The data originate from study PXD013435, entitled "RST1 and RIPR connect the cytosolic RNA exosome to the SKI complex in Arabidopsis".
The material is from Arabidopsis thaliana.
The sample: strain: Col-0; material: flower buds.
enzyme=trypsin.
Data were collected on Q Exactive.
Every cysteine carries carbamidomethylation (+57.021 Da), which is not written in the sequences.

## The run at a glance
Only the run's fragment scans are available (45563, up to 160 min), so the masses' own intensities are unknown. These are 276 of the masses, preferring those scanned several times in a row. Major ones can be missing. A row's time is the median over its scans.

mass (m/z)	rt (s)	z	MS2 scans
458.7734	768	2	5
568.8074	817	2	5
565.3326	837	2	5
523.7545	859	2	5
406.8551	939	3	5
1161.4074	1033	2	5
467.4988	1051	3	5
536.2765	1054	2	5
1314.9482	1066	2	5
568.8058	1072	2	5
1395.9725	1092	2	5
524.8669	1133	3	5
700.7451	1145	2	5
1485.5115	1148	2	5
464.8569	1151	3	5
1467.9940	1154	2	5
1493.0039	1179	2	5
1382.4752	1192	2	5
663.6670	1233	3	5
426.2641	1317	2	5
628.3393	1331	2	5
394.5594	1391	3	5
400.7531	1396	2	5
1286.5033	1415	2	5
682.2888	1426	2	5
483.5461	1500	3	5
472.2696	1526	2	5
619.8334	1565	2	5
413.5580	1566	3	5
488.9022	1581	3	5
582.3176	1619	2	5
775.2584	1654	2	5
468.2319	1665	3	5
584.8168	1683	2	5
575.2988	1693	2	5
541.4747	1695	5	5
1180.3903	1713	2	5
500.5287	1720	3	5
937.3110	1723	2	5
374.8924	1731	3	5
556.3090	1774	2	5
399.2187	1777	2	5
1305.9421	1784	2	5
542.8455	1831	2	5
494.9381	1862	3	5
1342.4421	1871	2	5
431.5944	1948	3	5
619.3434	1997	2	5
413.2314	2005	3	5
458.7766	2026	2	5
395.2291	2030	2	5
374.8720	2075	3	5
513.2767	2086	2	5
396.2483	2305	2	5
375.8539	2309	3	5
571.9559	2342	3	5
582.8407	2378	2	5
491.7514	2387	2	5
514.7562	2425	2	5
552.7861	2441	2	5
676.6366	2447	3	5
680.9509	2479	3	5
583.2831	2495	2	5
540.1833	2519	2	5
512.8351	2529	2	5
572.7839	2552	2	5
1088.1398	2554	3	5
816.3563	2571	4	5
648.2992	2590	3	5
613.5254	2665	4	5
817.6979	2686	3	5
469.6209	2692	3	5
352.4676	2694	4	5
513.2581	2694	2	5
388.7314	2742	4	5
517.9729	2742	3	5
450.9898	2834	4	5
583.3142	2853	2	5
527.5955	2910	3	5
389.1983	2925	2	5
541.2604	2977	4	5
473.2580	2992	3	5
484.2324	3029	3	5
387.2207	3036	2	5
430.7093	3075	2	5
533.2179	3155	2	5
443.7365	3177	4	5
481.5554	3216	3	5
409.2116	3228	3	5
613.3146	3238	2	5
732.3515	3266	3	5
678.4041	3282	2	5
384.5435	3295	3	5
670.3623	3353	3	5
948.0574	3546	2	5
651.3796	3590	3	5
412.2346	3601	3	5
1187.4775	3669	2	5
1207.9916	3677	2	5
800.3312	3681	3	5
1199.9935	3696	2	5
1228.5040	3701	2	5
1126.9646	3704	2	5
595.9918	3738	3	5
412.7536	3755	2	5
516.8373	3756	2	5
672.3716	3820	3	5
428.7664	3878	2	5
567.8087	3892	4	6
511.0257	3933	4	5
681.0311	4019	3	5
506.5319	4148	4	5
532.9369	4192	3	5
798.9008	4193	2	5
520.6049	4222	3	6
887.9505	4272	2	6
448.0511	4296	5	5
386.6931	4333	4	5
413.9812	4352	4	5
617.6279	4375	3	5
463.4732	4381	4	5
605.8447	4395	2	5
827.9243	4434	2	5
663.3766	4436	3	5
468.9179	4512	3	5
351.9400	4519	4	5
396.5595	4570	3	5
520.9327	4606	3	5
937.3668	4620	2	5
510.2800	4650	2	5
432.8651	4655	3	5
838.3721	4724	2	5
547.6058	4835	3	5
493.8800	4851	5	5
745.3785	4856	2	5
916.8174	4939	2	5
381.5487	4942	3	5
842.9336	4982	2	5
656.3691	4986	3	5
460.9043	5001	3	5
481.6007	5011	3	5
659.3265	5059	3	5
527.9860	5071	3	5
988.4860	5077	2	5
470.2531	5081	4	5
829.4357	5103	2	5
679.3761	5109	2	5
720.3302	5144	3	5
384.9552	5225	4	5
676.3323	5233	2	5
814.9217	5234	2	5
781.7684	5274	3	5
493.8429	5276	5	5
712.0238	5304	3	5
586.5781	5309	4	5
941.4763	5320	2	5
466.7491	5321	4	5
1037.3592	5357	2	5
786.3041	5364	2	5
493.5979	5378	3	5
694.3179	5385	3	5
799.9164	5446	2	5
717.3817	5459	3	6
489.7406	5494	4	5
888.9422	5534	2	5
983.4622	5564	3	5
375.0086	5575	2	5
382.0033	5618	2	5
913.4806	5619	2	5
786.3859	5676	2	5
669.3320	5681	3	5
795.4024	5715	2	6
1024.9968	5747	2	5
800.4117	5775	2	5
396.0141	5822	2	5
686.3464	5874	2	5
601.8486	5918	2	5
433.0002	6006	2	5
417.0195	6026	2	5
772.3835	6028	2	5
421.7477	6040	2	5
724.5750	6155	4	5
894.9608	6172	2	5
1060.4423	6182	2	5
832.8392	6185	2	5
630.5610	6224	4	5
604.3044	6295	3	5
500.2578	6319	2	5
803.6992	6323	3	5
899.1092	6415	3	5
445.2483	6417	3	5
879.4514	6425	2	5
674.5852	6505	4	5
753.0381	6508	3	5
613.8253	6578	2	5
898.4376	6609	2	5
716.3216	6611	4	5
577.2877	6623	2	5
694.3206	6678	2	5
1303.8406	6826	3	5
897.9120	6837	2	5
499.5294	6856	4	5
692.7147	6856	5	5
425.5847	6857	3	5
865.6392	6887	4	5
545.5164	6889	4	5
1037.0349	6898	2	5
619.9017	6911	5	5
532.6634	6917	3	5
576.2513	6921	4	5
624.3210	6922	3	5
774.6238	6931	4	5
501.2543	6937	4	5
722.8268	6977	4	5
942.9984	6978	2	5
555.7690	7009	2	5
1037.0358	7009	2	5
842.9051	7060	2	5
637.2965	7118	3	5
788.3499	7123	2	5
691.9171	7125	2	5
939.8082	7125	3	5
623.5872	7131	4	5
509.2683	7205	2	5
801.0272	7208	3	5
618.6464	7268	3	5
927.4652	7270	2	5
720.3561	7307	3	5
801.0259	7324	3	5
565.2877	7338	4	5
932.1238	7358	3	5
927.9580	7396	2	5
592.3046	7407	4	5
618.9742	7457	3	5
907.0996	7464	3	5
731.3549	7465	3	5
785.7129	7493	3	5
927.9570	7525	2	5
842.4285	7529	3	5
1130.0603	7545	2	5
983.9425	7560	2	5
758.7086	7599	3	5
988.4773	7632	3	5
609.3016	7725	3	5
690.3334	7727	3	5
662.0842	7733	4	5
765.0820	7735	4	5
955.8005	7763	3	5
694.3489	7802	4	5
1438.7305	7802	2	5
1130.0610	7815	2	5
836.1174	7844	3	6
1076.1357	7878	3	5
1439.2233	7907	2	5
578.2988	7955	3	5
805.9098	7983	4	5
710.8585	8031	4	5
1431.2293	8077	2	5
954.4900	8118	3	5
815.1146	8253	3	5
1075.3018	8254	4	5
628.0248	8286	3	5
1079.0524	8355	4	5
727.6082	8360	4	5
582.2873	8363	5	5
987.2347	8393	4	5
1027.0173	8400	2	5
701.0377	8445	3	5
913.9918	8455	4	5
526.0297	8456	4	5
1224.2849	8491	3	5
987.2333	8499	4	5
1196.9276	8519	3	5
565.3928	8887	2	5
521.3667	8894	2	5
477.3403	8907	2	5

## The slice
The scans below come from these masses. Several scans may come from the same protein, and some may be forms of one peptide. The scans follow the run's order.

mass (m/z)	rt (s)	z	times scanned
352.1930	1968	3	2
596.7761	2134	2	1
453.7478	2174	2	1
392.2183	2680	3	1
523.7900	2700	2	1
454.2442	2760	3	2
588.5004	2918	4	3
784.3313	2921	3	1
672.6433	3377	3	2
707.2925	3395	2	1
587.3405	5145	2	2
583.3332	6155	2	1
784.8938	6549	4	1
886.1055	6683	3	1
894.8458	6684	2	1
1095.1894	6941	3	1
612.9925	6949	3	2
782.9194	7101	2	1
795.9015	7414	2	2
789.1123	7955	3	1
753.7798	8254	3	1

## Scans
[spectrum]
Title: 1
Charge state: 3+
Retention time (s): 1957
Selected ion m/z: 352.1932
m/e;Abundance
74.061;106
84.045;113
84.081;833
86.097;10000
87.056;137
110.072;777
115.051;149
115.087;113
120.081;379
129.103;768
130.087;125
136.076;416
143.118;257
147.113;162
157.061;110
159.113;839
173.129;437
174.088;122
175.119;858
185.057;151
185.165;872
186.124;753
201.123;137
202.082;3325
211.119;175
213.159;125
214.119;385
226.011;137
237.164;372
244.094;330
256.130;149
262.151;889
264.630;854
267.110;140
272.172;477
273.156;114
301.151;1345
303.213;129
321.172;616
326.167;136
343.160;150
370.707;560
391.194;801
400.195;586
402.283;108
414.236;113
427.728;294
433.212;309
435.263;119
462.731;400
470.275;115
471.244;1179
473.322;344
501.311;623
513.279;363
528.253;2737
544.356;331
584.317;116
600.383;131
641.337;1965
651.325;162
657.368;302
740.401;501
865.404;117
Matched peaks: imm E-H2O = 84.045, imm L/I = 86.097, imm N = 87.056, imm H = 110.072, a2 = 173.129, SN-CO internal = 174.088, y1 = 175.119, VI-CO internal = 185.165, NV-CO internal = 186.124, b2 = 201.123, SN internal = 202.082, VI internal = 213.159, NV internal = 214.119, y2 = 262.151, y4++ = 264.630, HE internal = 267.110, SNV internal = 301.151, y5++ = 321.172, y6++ = 370.707, y3 = 391.194, b4 = 414.236, y7++ = 427.728, y8-NH3++ = 462.731, y8++ = 471.244, y4 = 528.253, y5 = 641.337, y6 = 740.401
Rank 1: ISNVIHESR (confidence 99%)
From: DExH-box ATP-dependent RNA helicase DExH15 chloroplastic (ISE2, B9DFG3)

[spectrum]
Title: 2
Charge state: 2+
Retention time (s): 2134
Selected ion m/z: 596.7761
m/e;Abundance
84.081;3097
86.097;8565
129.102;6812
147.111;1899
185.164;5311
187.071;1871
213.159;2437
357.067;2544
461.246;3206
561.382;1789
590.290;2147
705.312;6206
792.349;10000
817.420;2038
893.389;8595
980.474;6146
Matched peaks: imm L/I = 86.097, b2 = 187.071, y4 = 461.246, y5 = 590.290, y6 = 705.312, y7 = 792.349, y8 = 893.389
Rank 1: EGLTSDEGQTR (confidence 99%)
From: ATPase 9, plasma membrane-type (AHA9, Q42556)

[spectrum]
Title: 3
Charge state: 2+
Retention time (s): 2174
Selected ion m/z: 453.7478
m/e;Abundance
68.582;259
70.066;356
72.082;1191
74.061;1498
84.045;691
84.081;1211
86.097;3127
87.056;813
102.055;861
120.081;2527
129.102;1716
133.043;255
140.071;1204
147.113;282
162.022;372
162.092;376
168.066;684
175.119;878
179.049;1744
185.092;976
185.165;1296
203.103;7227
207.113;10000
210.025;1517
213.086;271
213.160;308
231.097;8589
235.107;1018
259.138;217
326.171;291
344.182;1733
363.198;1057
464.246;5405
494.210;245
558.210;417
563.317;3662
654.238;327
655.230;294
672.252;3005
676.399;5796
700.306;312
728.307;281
Matched peaks: imm V = 72.082, a1 = 74.061, imm E-H2O = 84.045, imm L/I = 86.097, imm E = 102.055, y1 = 175.119, LV-CO internal = 185.165, a2 = 203.103, b2-H2O = 213.086, LV internal = 213.160, b2 = 231.097, y2-NH3 = 259.138, b3-H2O = 326.171, b3 = 344.182, y3 = 363.198, y4 = 464.246, y5 = 563.317, y6 = 676.399
Rank 1: TELVTSTR (confidence 99%)
From: DExH-box ATP-dependent RNA helicase DExH15 chloroplastic (ISE2, B9DFG3)

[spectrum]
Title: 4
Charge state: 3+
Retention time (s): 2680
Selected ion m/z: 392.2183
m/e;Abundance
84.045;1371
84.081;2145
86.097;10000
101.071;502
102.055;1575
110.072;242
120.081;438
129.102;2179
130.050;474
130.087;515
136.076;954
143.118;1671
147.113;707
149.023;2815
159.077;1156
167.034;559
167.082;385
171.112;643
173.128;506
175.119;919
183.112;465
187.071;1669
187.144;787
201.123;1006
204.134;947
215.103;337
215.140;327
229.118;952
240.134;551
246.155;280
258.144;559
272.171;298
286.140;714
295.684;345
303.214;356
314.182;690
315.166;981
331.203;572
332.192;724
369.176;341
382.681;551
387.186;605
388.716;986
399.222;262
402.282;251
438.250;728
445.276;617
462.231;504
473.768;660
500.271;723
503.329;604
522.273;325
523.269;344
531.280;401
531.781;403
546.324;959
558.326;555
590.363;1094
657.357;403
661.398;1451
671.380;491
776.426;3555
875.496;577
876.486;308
Matched peaks: imm K-NH3 = 84.081, imm L/I = 86.097, AV-CO internal = 143.118, AS internal = 159.077, AV internal = 171.112, y1 = 175.119, DA internal = 187.071, a2 = 201.123, VD internal = 215.103, b2 = 229.118, DAV internal = 286.140, y5++ = 295.684, y2 = 303.214, y6++ = 331.203, y7++ = 388.716, b4 = 399.222, y3 = 402.282, y8++ = 438.250, y9++ = 473.768, y4 = 503.329, y10-H2O++ = 522.273, y10++ = 531.280, y10++ 13C = 531.781, y5 = 590.363, y6 = 661.398, y7 = 776.426, y8 = 875.496
Rank 1: IDAVDASTVKR (confidence 99%)
From: Probable mitochondrial-processing peptidase subunit beta, mitochondrial (MPPbeta, Q42290)

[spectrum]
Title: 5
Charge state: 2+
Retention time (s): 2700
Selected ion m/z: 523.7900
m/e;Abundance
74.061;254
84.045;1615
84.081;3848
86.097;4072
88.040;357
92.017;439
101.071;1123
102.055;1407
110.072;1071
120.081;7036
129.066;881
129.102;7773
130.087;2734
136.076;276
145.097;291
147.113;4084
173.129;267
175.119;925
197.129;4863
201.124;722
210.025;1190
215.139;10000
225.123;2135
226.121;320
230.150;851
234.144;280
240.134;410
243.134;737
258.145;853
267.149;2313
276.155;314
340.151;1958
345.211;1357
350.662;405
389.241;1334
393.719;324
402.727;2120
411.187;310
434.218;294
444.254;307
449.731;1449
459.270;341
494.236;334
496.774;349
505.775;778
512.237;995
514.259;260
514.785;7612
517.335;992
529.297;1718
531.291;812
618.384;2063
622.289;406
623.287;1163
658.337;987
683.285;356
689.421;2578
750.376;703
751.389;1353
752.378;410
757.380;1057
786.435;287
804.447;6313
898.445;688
Matched peaks: imm T = 74.061, imm E-H2O = 84.045, imm K-NH3 = 84.081, imm L/I = 86.097, imm D = 88.040, a1 = 102.055, y1-H2O = 129.102, y1-NH3 = 130.087, y1 = 147.113, a2 = 215.139, b2-H2O = 225.123, TK internal = 230.150, b2 = 243.134, y2-H2O = 258.145, y2 = 276.155, b3-H2O = 340.151, y6++ = 345.211, y3 = 389.241, y7-H2O++ = 393.719, y7++ = 402.727, b4-H2O = 411.187, y8++ = 459.270, b5-H2O = 512.237, precursor-H2O++ = 514.785, y4 = 517.335, y5 = 618.384, b6 = 658.337, y6 = 689.421, y7-H2O = 786.435, y7 = 804.447
Rank 1: EIDATKLEK (confidence 99%)
From: Metal tolerance protein 1 (MTP1, Q9ZT63)

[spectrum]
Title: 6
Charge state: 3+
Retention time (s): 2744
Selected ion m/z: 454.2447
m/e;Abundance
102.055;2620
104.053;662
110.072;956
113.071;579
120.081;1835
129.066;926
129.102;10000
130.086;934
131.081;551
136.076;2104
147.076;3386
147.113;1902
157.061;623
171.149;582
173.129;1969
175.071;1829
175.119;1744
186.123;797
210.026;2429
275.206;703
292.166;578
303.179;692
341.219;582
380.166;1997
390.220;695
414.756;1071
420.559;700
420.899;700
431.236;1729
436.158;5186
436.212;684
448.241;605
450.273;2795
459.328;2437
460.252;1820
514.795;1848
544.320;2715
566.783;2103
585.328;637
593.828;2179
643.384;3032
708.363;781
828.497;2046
Matched peaks: imm E = 102.055, a2 = 147.076, b2-H2O = 157.061, b2 = 175.071, y1 = 175.119, y3 = 303.179, VLQ internal = 341.219, y8++ = 414.756, y4 = 431.236, precursor-H2O+++ = 448.241, y9++ = 450.273, y10++ = 514.795, y5 = 544.320, y12++ = 593.828, y6 = 643.384, y8 = 828.497
Rank 1: SSGTEAGKVLQAGR (confidence 99%)
From: DExH-box ATP-dependent RNA helicase DExH15 chloroplastic (ISE2, B9DFG3)

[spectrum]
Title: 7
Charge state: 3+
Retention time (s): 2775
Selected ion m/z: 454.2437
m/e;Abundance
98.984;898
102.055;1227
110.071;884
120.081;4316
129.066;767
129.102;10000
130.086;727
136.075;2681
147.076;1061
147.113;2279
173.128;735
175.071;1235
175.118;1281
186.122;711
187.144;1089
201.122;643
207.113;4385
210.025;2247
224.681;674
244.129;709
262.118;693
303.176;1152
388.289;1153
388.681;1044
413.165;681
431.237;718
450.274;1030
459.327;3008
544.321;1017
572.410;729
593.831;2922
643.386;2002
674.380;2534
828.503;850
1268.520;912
The same precursor as scan 6. Recurring here: scan 6's y1, y3, y4, y5, y6, y8, y9++ and y12++.
Matched peaks: imm E = 102.055, a2 = 147.076, b2 = 175.071, y1 = 175.118, y3 = 303.176, y4 = 431.237, y9++ = 450.274, y5 = 544.321, y12++ = 593.831, y6 = 643.386, y8 = 828.503
Rank 1: SSGTEAGKVLQAGR (confidence 99%)
From: DExH-box ATP-dependent RNA helicase DExH15 chloroplastic (ISE2, B9DFG3)

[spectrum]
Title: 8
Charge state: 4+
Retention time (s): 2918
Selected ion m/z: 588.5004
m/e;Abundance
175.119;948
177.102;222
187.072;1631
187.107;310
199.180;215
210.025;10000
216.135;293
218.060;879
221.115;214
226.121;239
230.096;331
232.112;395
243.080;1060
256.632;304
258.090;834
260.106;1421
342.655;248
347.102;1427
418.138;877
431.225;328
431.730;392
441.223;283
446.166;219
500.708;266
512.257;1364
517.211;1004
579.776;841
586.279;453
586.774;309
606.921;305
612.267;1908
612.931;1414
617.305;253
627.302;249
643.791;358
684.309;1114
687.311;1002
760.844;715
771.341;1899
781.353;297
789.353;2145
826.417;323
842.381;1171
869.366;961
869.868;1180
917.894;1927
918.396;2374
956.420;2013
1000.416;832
Matched peaks: y1 = 175.119, GE internal = 187.072, SK internal = 216.135, CG internal = 218.060, y3++ = 221.115, PC-CO internal = 230.096, a2 = 232.112, y4++ = 256.632, PC internal = 258.090, b2 = 260.106, y6++ = 342.655, CGE internal = 347.102, CGEA internal = 418.138, y3 = 441.223, b4 = 446.166, y4 = 512.257, b5 = 517.211, y11++ = 586.279, y17+++ = 612.267, y12++ = 643.791, y6 = 684.309, y13++ = 687.311, y14++ = 760.844, y7 = 771.341, y15++ = 789.353, y8 = 842.381, y16++ = 869.366, y16++ 13C = 869.868, y17++ = 917.894, y17++ 13C = 918.396, y9 = 956.420
Rank 1: VCGEAPCGFSDSKNASGDAHER (confidence 99%)
From: Metal tolerance protein 1 (MTP1, Q9ZT63)

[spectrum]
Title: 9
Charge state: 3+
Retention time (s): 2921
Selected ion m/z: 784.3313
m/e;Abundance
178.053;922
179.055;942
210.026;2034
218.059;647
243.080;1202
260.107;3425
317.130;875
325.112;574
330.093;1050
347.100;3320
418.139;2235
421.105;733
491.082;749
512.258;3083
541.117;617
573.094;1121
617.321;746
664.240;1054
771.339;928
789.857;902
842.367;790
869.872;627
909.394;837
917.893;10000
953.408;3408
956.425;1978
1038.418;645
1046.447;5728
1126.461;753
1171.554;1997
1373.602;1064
Same neutral mass as scan 8, at another charge and at about the same time. Shared peaks include that scan's b2, y4, y7, y8, y9 and y17++.
Matched peaks: CG internal = 218.059, b2 = 260.107, b3 = 317.130, CGE internal = 347.100, CGEA internal = 418.139, y4 = 512.258, PCGFSD internal = 664.240, y7 = 771.339, y8 = 842.367, y17-NH3++ = 909.394, y17++ = 917.893, y18++ = 953.408, y9 = 956.425, y20++ = 1046.447, y21++ = 1126.461, y11 = 1171.554, y13 = 1373.602
Rank 1: VCGEAPCGFSDSKNASGDAHER (confidence 99%)
From: Metal tolerance protein 1 (MTP1, Q9ZT63)

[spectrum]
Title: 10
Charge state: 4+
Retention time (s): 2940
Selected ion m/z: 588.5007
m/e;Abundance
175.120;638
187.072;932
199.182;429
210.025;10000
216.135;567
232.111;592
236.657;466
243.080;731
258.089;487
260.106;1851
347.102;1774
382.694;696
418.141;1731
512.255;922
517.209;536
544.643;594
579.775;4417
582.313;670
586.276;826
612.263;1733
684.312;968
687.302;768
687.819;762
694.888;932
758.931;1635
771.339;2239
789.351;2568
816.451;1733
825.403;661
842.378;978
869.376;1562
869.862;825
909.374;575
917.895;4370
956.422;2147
Same precursor as scan 8 and at about the same time. Shared peaks include that scan's y8, y9, y11++, y13++, y15++, y16++, y17++ and y17+++.
Matched peaks: y1 = 175.120, GE internal = 187.072, SK internal = 216.135, a2 = 232.111, PC internal = 258.089, b2 = 260.106, CGE internal = 347.102, CGEA internal = 418.141, y4 = 512.255, b5 = 517.209, y11++ = 586.276, y17+++ = 612.263, y6 = 684.312, y13++ = 687.302, y7 = 771.339, y15++ = 789.351, y8 = 842.378, y16++ = 869.376, y17-NH3++ = 909.374, y17++ = 917.895, y9 = 956.422
Rank 1: VCGEAPCGFSDSKNASGDAHER (confidence 99%)
From: Metal tolerance protein 1 (MTP1, Q9ZT63)

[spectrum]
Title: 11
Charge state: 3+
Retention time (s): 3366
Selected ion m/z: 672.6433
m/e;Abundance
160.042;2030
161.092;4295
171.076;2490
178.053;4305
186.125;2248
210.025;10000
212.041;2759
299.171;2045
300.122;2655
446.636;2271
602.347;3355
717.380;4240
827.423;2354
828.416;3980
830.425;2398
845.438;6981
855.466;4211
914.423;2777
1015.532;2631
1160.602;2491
Matched peaks: a2 = 161.092, b2-H2O = 171.076, AVQ internal = 299.171, b3-H2O = 300.122, y5 = 602.347, y6 = 717.380, y7-H2O = 827.423, y7-NH3 = 828.416, y7 = 845.438, y16++ = 914.423
Rank 1: TSEESNHSEAVQDVNLEK (confidence 90%)
From: SPX domain-containing protein (At4g22990, A0A384KIR2)

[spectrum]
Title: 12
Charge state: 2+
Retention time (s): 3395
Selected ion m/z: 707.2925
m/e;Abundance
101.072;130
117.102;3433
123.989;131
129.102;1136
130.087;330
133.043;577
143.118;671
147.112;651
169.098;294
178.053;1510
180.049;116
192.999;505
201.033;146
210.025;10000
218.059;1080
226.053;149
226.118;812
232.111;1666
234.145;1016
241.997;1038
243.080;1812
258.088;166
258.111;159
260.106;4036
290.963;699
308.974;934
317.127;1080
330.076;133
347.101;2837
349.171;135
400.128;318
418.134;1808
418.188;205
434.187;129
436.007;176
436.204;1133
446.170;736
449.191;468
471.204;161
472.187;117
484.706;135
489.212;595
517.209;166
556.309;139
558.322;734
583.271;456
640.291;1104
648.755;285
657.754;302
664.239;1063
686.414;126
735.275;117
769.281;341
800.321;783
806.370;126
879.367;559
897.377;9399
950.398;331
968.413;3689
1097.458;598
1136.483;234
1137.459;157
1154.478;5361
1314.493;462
Against scan 9, this peptide measures about 937.40 Da lighter. The peaks in common include scan 9's b2 and b3. Moved by the same mass, divided by the ion's charge: scan 9's y11 to 234.145 (y2 here), y13 to 436.204 (y4 here), y17++ to 449.191 (y8++ here), y18++ to 484.706 (y9++ here), y21++ to 657.754 (y12++ here).
Matched peaks: y1-H2O = 129.102, y1-NH3 = 130.087, imm C(cam) = 133.043, y1 = 147.112, AP internal = 169.098, CG internal = 218.059, a2 = 232.111, y2 = 234.145, PC internal = 258.088, b2 = 260.106, b3 = 317.127, CGE internal = 347.101, y3 = 349.171, y4-H2O = 418.188, y4 = 436.204, b4 = 446.170, y8++ = 449.191, y9++ = 484.706, a5 = 489.212, b5 = 517.209, y5 = 583.271, y6 = 640.291, y12-H2O++ = 648.755, y12++ = 657.754, PCGFSD internal = 664.239, y7 = 800.321, y8-H2O = 879.367, y8 = 897.377, y9-H2O = 950.398, y9 = 968.413, y10 = 1097.458, y11-NH3 = 1137.459, y11 = 1154.478, y12 = 1314.493
Rank 1: VCGEAPCGFSDSK (confidence 99%)
From: Metal tolerance protein 1 (MTP1, Q9ZT63)

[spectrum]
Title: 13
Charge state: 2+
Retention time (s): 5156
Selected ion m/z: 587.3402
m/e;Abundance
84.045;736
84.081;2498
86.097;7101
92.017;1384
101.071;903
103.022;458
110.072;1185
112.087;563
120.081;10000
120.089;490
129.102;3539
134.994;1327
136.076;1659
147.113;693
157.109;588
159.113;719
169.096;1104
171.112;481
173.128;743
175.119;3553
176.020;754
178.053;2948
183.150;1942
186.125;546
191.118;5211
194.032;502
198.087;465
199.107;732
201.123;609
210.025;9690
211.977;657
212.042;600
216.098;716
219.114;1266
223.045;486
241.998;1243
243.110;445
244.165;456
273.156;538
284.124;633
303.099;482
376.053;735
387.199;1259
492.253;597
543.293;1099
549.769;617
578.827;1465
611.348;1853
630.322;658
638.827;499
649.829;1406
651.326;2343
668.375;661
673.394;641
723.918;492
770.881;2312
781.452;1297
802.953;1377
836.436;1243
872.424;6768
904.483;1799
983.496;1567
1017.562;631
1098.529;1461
Matched peaks: imm E-H2O = 84.045, imm L/I = 86.097, imm R-NH3 = 112.087, imm F = 120.081, y1-H2O = 157.109, y1 = 175.119, precursor-NH3++ = 578.827, b6 = 668.375, b7 = 781.452, y8 = 904.483, y9 = 1017.562
Rank 1: RIPTAELFAR (confidence 75%); else anything else (confidence 25%)
From: Probable mitochondrial-processing peptidase subunit beta, mitochondrial (MPPbeta, Q42290), if the peptide is right

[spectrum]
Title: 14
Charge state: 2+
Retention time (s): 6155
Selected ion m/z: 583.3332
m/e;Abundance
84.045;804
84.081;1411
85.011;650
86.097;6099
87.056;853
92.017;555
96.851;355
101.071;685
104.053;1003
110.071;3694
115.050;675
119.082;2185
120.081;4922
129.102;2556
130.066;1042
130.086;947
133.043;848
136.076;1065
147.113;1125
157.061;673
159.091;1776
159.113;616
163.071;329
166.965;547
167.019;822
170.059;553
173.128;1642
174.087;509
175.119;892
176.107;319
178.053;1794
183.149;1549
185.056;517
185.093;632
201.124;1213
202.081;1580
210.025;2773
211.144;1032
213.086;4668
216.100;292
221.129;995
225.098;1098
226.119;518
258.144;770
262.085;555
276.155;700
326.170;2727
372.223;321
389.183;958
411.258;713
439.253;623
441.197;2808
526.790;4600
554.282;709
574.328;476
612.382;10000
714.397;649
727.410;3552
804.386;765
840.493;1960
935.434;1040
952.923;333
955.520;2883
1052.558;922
Matched peaks: imm Q-NH3 = 84.045, imm L/I = 86.097, imm Q = 101.071, y1 = 175.119, a2 = 183.149, b2 = 211.144, b3 = 326.170, a4 = 411.258, b4 = 439.253, PDID internal = 441.197, y9++ = 526.790, b5 = 554.282, precursor-H2O++ = 574.328, y5 = 612.382, y6 = 727.410, y7 = 840.493, y8 = 955.520
Rank 1: LPDIDPVLQR (confidence 99%)
From: DExH-box ATP-dependent RNA helicase DExH15 chloroplastic (ISE2, B9DFG3)

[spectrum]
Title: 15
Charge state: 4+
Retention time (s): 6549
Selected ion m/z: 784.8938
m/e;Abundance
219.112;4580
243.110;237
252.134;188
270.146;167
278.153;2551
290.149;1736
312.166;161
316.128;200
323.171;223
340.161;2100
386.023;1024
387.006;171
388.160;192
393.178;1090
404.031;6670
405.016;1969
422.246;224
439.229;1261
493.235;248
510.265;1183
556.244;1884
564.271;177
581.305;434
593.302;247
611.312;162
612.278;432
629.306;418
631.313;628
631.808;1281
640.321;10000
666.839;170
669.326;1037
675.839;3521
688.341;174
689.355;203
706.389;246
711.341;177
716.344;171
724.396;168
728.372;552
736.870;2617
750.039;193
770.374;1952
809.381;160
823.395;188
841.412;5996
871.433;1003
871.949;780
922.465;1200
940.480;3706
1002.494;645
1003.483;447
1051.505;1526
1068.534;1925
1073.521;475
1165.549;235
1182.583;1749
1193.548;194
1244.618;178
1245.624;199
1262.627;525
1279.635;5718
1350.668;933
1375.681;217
Matched peaks: y5+++ = 219.112, PTA-H2O internal = 252.134, PTA internal = 270.146, LNPN internal = 439.229, b9++ = 510.265, y16+++ = 581.305, y11-NH3++ = 631.313, y12++ = 688.341, y13-NH3++ = 728.372, y13++ = 736.870, b7 = 809.381, y7-NH3 = 823.395, y16++ = 871.433, b8 = 922.465, b9-NH3 = 1002.494, y9 = 1051.505, y10 = 1165.549, b12-H2O = 1244.618, b12-NH3 = 1245.624, b12 = 1262.627, y24-H2O++ = 1279.635, y12 = 1375.681
Rank 1: MMAQPHLIPGVSMPTAPPLNPNNASHQQR selected as M+2 (confidence 90%)
From: mRNA-decapping enzyme-like protein (At1g08370, Q9SJF3)

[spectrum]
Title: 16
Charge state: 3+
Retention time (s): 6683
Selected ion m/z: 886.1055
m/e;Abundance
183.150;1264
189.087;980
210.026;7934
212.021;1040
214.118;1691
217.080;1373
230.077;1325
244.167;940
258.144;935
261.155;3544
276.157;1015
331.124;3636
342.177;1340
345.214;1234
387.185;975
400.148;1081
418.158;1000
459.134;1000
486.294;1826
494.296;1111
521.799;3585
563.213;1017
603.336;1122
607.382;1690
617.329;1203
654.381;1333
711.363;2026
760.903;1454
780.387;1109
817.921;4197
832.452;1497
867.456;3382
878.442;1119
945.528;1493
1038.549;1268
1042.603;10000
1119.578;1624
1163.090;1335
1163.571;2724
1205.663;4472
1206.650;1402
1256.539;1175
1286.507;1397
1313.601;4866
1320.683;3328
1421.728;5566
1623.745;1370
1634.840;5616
Matched peaks: TS internal = 189.087, VN internal = 214.118, DT internal = 217.080, b3 = 230.077, y2 = 261.155, b4 = 331.124, NNL internal = 342.177, b5-H2O = 400.148, b5 = 418.158, y9++ = 521.799, b6-H2O = 563.213, y10++ = 603.336, y5 = 617.329, y12++ = 711.363, y13++ = 760.903, y14++ = 817.921, y7 = 832.452, y15++ = 867.456, y8 = 945.528, y9 = 1042.603, y19++ = 1119.578, y20++ = 1163.090, y10 = 1205.663, y11 = 1320.683, y12 = 1421.728, y14 = 1634.840
Rank 1: GGDTSYNNLVNVTDYPLSKNEINK selected as M+1 (confidence 99%)
From: DExH-box ATP-dependent RNA helicase DExH15 chloroplastic (ISE2, B9DFG3)

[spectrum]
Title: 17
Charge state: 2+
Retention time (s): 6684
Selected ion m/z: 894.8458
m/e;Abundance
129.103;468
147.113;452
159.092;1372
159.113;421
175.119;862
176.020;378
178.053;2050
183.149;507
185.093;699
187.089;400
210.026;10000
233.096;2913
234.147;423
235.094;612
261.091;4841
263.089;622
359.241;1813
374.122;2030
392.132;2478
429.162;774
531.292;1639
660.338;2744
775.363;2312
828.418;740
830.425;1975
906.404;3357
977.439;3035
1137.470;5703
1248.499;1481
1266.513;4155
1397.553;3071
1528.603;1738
Matched peaks: y1 = 175.119, a2 = 233.096, MM-CO internal = 235.094, b2 = 261.091, MM internal = 263.089, y3 = 359.241, b3-H2O = 374.122, b3 = 392.132, y5 = 531.292, y6 = 660.338, y7 = 775.363, y8 = 906.404, y9 = 977.439, y10 = 1137.470, y11-H2O = 1248.499, y11 = 1266.513, y12 = 1397.553, y13 = 1528.603
Rank 1: EMMMECAMDEGDLAR (confidence 90%)
From: DExH-box ATP-dependent RNA helicase DExH15 chloroplastic (ISE2, B9DFG3)

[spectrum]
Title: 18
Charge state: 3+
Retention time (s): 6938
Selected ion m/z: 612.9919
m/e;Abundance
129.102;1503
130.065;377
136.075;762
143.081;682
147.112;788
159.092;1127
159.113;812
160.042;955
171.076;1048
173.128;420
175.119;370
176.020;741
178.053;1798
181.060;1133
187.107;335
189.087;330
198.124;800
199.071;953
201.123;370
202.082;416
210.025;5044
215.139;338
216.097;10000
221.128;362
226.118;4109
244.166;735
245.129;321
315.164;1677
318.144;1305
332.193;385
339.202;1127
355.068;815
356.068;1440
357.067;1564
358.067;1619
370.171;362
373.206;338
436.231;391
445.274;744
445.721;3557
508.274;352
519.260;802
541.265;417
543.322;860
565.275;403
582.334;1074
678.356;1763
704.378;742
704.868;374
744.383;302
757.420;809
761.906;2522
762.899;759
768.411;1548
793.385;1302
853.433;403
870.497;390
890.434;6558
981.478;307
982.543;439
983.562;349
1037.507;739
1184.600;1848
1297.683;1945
Matched peaks: y1-H2O = 129.102, y1 = 147.112, imm W = 159.092, y2-NH3 = 187.107, b2-NH3 = 199.071, b2 = 216.097, b3 = 315.164, y3 = 332.193, PQI internal = 339.202, HLQG internal = 436.231, y4 = 445.274, y5 = 582.334, y12-H2O++ = 704.378, y12-NH3++ = 704.868, b13-H2O++ = 744.383, y13++ = 761.906, y6 = 768.411, y8 = 982.543, y10 = 1184.600, y11 = 1297.683
Rank 1: SQVPQISDTLWHLQGK (confidence 99%)
From: DExH-box ATP-dependent RNA helicase DExH15 chloroplastic (ISE2, B9DFG3)

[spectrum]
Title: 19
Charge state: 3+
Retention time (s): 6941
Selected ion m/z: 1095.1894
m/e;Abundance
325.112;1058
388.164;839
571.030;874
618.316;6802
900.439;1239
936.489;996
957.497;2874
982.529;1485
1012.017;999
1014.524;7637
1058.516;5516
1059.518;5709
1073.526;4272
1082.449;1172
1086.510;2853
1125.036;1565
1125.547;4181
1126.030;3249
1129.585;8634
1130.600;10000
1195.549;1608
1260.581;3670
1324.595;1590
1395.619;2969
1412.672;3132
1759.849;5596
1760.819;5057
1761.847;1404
Matched peaks: y6 = 618.316, y9 = 957.497, y10 = 1014.524, b10 = 1082.449, b21-H2O++ = 1126.030, b11 = 1195.549, y12 = 1260.581, b12 = 1324.595, b13 = 1395.619, y14-H2O = 1412.672, y17 = 1759.849
Rank 1: ASSSKSEFEELEAKPTMAVMDGPLEPSSTAR selected as M+1 (confidence 90%)
From: mRNA-decapping enzyme-like protein (At1g08370, Q9SJF3)

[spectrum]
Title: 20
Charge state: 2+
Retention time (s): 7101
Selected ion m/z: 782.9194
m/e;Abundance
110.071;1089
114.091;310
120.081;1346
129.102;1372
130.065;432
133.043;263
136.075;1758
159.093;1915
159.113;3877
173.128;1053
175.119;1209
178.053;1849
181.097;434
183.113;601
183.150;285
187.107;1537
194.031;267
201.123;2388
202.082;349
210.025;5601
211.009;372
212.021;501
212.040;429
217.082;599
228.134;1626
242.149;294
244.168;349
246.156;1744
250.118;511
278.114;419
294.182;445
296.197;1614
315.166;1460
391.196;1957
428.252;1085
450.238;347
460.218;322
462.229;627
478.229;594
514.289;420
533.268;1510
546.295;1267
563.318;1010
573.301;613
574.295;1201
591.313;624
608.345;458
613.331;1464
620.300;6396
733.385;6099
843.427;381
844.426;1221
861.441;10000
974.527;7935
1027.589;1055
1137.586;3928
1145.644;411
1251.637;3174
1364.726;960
Matched peaks: imm Y = 136.075, a2 = 173.128, y1 = 175.119, b2-H2O = 183.113, b2 = 201.123, SE internal = 217.082, LN internal = 228.134, LQ internal = 242.149, y2 = 246.156, NY-CO internal = 250.118, NY internal = 278.114, b3-H2O = 296.197, SLN internal = 315.166, LNY internal = 391.196, b4 = 428.252, y4 = 462.229, SLNY internal = 478.229, y5 = 533.268, a5 = 563.318, b5-H2O = 573.301, b5-NH3 = 574.295, b5 = 591.313, y6 = 620.300, y7 = 733.385, y8-H2O = 843.427, y8-NH3 = 844.426, y8 = 861.441, y9 = 974.527, y10 = 1137.586, y11 = 1251.637, y12 = 1364.726
Rank 1: LSLNYLQLSASEAR (confidence 99%)
From: DExH-box ATP-dependent RNA helicase DExH15 chloroplastic (ISE2, B9DFG3)

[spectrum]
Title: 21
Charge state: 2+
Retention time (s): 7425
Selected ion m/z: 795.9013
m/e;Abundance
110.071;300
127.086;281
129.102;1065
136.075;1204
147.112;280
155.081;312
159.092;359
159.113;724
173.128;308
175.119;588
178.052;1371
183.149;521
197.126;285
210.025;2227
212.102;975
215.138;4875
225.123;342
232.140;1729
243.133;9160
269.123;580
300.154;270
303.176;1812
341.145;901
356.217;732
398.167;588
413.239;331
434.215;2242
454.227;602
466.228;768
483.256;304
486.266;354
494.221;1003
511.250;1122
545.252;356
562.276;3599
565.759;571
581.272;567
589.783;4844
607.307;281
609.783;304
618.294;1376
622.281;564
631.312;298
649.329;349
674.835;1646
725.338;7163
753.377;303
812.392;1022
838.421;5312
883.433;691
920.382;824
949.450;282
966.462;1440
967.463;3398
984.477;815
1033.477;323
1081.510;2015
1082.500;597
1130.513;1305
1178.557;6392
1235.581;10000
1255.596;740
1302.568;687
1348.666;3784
Matched peaks: GP-CO internal = 127.086, imm Y = 136.075, GP internal = 155.081, y1 = 175.119, PN internal = 212.102, a2 = 215.138, b2-H2O = 225.123, y2 = 232.140, b2 = 243.133, GPN internal = 269.123, ELG internal = 300.154, y3 = 303.176, PNE internal = 341.145, b3 = 356.217, GPNE internal = 398.167, b4 = 413.239, y4 = 434.215, PNEL internal = 454.227, y5-NH3 = 545.252, y5 = 562.276, y10-NH3++ = 581.272, y10++ = 589.783, b6-NH3 = 607.307, y11-NH3++ = 609.783, y11++ = 618.294, y12++ = 674.835, y6 = 725.338, b7 = 753.377, y7 = 838.421, y8-H2O = 949.450, y8 = 967.463, y9 = 1081.510, y10 = 1178.557, y11 = 1235.581, y12 = 1348.666
Rank 1: IELGPNELYQMAGR (confidence 99%)
From: DExH-box ATP-dependent RNA helicase DExH15 chloroplastic (ISE2, B9DFG3)

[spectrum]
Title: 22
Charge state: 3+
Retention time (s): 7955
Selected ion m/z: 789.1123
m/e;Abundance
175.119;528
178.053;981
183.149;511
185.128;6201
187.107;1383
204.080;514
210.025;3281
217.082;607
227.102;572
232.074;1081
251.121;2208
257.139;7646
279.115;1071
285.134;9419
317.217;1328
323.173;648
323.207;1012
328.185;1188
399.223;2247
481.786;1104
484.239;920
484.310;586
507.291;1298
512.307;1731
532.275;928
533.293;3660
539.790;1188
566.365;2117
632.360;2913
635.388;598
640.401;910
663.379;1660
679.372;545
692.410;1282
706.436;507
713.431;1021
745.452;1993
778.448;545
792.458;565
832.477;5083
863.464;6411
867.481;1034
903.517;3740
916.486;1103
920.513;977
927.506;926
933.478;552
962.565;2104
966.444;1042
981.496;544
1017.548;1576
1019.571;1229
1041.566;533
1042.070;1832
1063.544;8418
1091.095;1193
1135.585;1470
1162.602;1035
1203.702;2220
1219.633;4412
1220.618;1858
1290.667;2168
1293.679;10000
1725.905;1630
Matched peaks: b2 = 185.128, VS internal = 187.107, CA-CO internal = 204.080, SE internal = 217.082, CA internal = 232.074, y3 = 317.217, PPQ internal = 323.173, KPP internal = 323.207, LVD internal = 328.185, b4 = 399.223, b9++ = 481.786, a5 = 484.310, PPQLA internal = 507.291, b5 = 512.307, y10++ = 532.275, y5 = 533.293, y6 = 632.360, b6 = 640.401, y7 = 745.452, y8 = 832.477, y17++ = 863.464, b17++ = 867.481, y9 = 903.517, y18++ = 927.506, b9 = 962.565, y20++ = 1041.566, y10 = 1063.544, y21++ = 1091.095, y11 = 1162.602, b12 = 1203.702, y12 = 1219.633, y13 = 1290.667, y17 = 1725.905
Rank 1: ALVDLKPPQLAGVCASLVSEGIK (confidence 99%)
From: DExH-box ATP-dependent RNA helicase DExH15 chloroplastic (ISE2, B9DFG3)

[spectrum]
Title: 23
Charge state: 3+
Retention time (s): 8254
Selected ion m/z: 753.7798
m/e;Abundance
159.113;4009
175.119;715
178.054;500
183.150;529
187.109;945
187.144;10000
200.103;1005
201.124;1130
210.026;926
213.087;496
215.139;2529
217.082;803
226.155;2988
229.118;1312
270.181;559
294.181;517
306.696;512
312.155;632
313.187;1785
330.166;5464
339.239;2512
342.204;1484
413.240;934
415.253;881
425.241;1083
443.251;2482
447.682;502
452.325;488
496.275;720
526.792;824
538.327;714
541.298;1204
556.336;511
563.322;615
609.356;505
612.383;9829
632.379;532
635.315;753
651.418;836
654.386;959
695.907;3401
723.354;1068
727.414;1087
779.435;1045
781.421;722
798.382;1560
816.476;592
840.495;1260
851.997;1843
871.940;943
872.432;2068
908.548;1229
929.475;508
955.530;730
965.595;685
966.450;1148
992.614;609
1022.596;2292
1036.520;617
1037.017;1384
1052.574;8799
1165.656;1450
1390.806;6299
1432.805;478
Matched peaks: y1 = 175.119, a2 = 187.144, AQ internal = 200.103, ID-CO internal = 201.124, PD internal = 213.087, b2 = 215.139, PK internal = 226.155, ID internal = 229.118, y5++ = 306.696, b3-H2O = 312.155, LAQ internal = 313.187, b3 = 330.166, IPK internal = 339.239, IDL internal = 342.204, DLLA internal = 413.240, a4 = 415.253, b4-H2O = 425.241, b4 = 443.251, IPKL internal = 452.325, y9++ = 526.792, b5-H2O = 538.327, b5 = 556.336, b6-H2O = 609.356, y5 = 612.383, y12++ = 695.907, y6 = 727.414, y14++ = 816.476, y7 = 840.495, y15++ = 851.997, y16++ = 908.548, y8 = 955.530, y18++ = 1022.596, y9 = 1052.574, y10 = 1165.656, y12 = 1390.806
Rank 1: TIDLLAQIPKLPDIDPVLQR selected as M+1 (confidence 99%)
From: DExH-box ATP-dependent RNA helicase DExH15 chloroplastic (ISE2, B9DFG3)

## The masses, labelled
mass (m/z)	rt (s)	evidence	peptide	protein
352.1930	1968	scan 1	ISNVIHESR	ISE2
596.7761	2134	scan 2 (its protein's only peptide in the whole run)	EGLTSDEGQTR	AHA9 (rests on one peptide)
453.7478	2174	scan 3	TELVTSTR	ISE2
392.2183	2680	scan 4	IDAVDASTVKR	MPPbeta
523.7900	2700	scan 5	EIDATKLEK	MTP1
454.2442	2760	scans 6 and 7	SSGTEAGKVLQAGR	ISE2
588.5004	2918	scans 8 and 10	VCGEAPCGFSDSKNASGDAHER	MTP1
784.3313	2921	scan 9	VCGEAPCGFSDSKNASGDAHER	MTP1
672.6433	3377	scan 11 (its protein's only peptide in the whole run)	TSEESNHSEAVQDVNLEK	SPX domain-containing protein (A0A384KIR2) (rests on one peptide)
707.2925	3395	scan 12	VCGEAPCGFSDSK	MTP1
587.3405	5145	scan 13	RIPTAELFAR (uncertain)	MPPbeta, if the peptide is right
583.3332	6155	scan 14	LPDIDPVLQR	ISE2
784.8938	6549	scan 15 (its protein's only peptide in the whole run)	MMAQPHLIPGVSMPTAPPLNPNNASHQQR selected as M+2	At1g08370 (rests on one peptide)
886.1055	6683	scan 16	GGDTSYNNLVNVTDYPLSKNEINK selected as M+1	ISE2
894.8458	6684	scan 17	EMMMECAMDEGDLAR	ISE2
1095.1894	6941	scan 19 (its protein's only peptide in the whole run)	ASSSKSEFEELEAKPTMAVMDGPLEPSSTAR selected as M+1	At1g08370 (rests on one peptide)
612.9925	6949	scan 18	SQVPQISDTLWHLQGK	ISE2
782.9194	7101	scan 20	LSLNYLQLSASEAR	ISE2
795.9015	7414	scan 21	IELGPNELYQMAGR	ISE2
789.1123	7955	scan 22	ALVDLKPPQLAGVCASLVSEGIK	ISE2
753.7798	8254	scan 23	TIDLLAQIPKLPDIDPVLQR selected as M+1	ISE2

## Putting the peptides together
- Scans 1, 3, 6, 7, 14, 16, 17, 18, 20, 21, 22 and 23: 11 peptides of DExH-box ATP-dependent RNA helicase DExH15 chloroplastic (ISE2, B9DFG3). These scans cover residues 326-333, 363-376, 393-416, 420-435, 556-569, 629-642, 984-992, 1027-1049, 1114-1128 and 1133-1152 of its 1171 residues.
- Scans 5, 8, 9, 10 and 12: 3 peptides of Metal tolerance protein 1 (MTP1, Q9ZT63). These scans cover residues 30-51 and 326-334 of its 398 residues.
- Scans 15 and 19: 2 peptides of mRNA-decapping enzyme-like protein (At1g08370, Q9SJF3). These scans cover residues 146-176 and 279-307 of its 367 residues.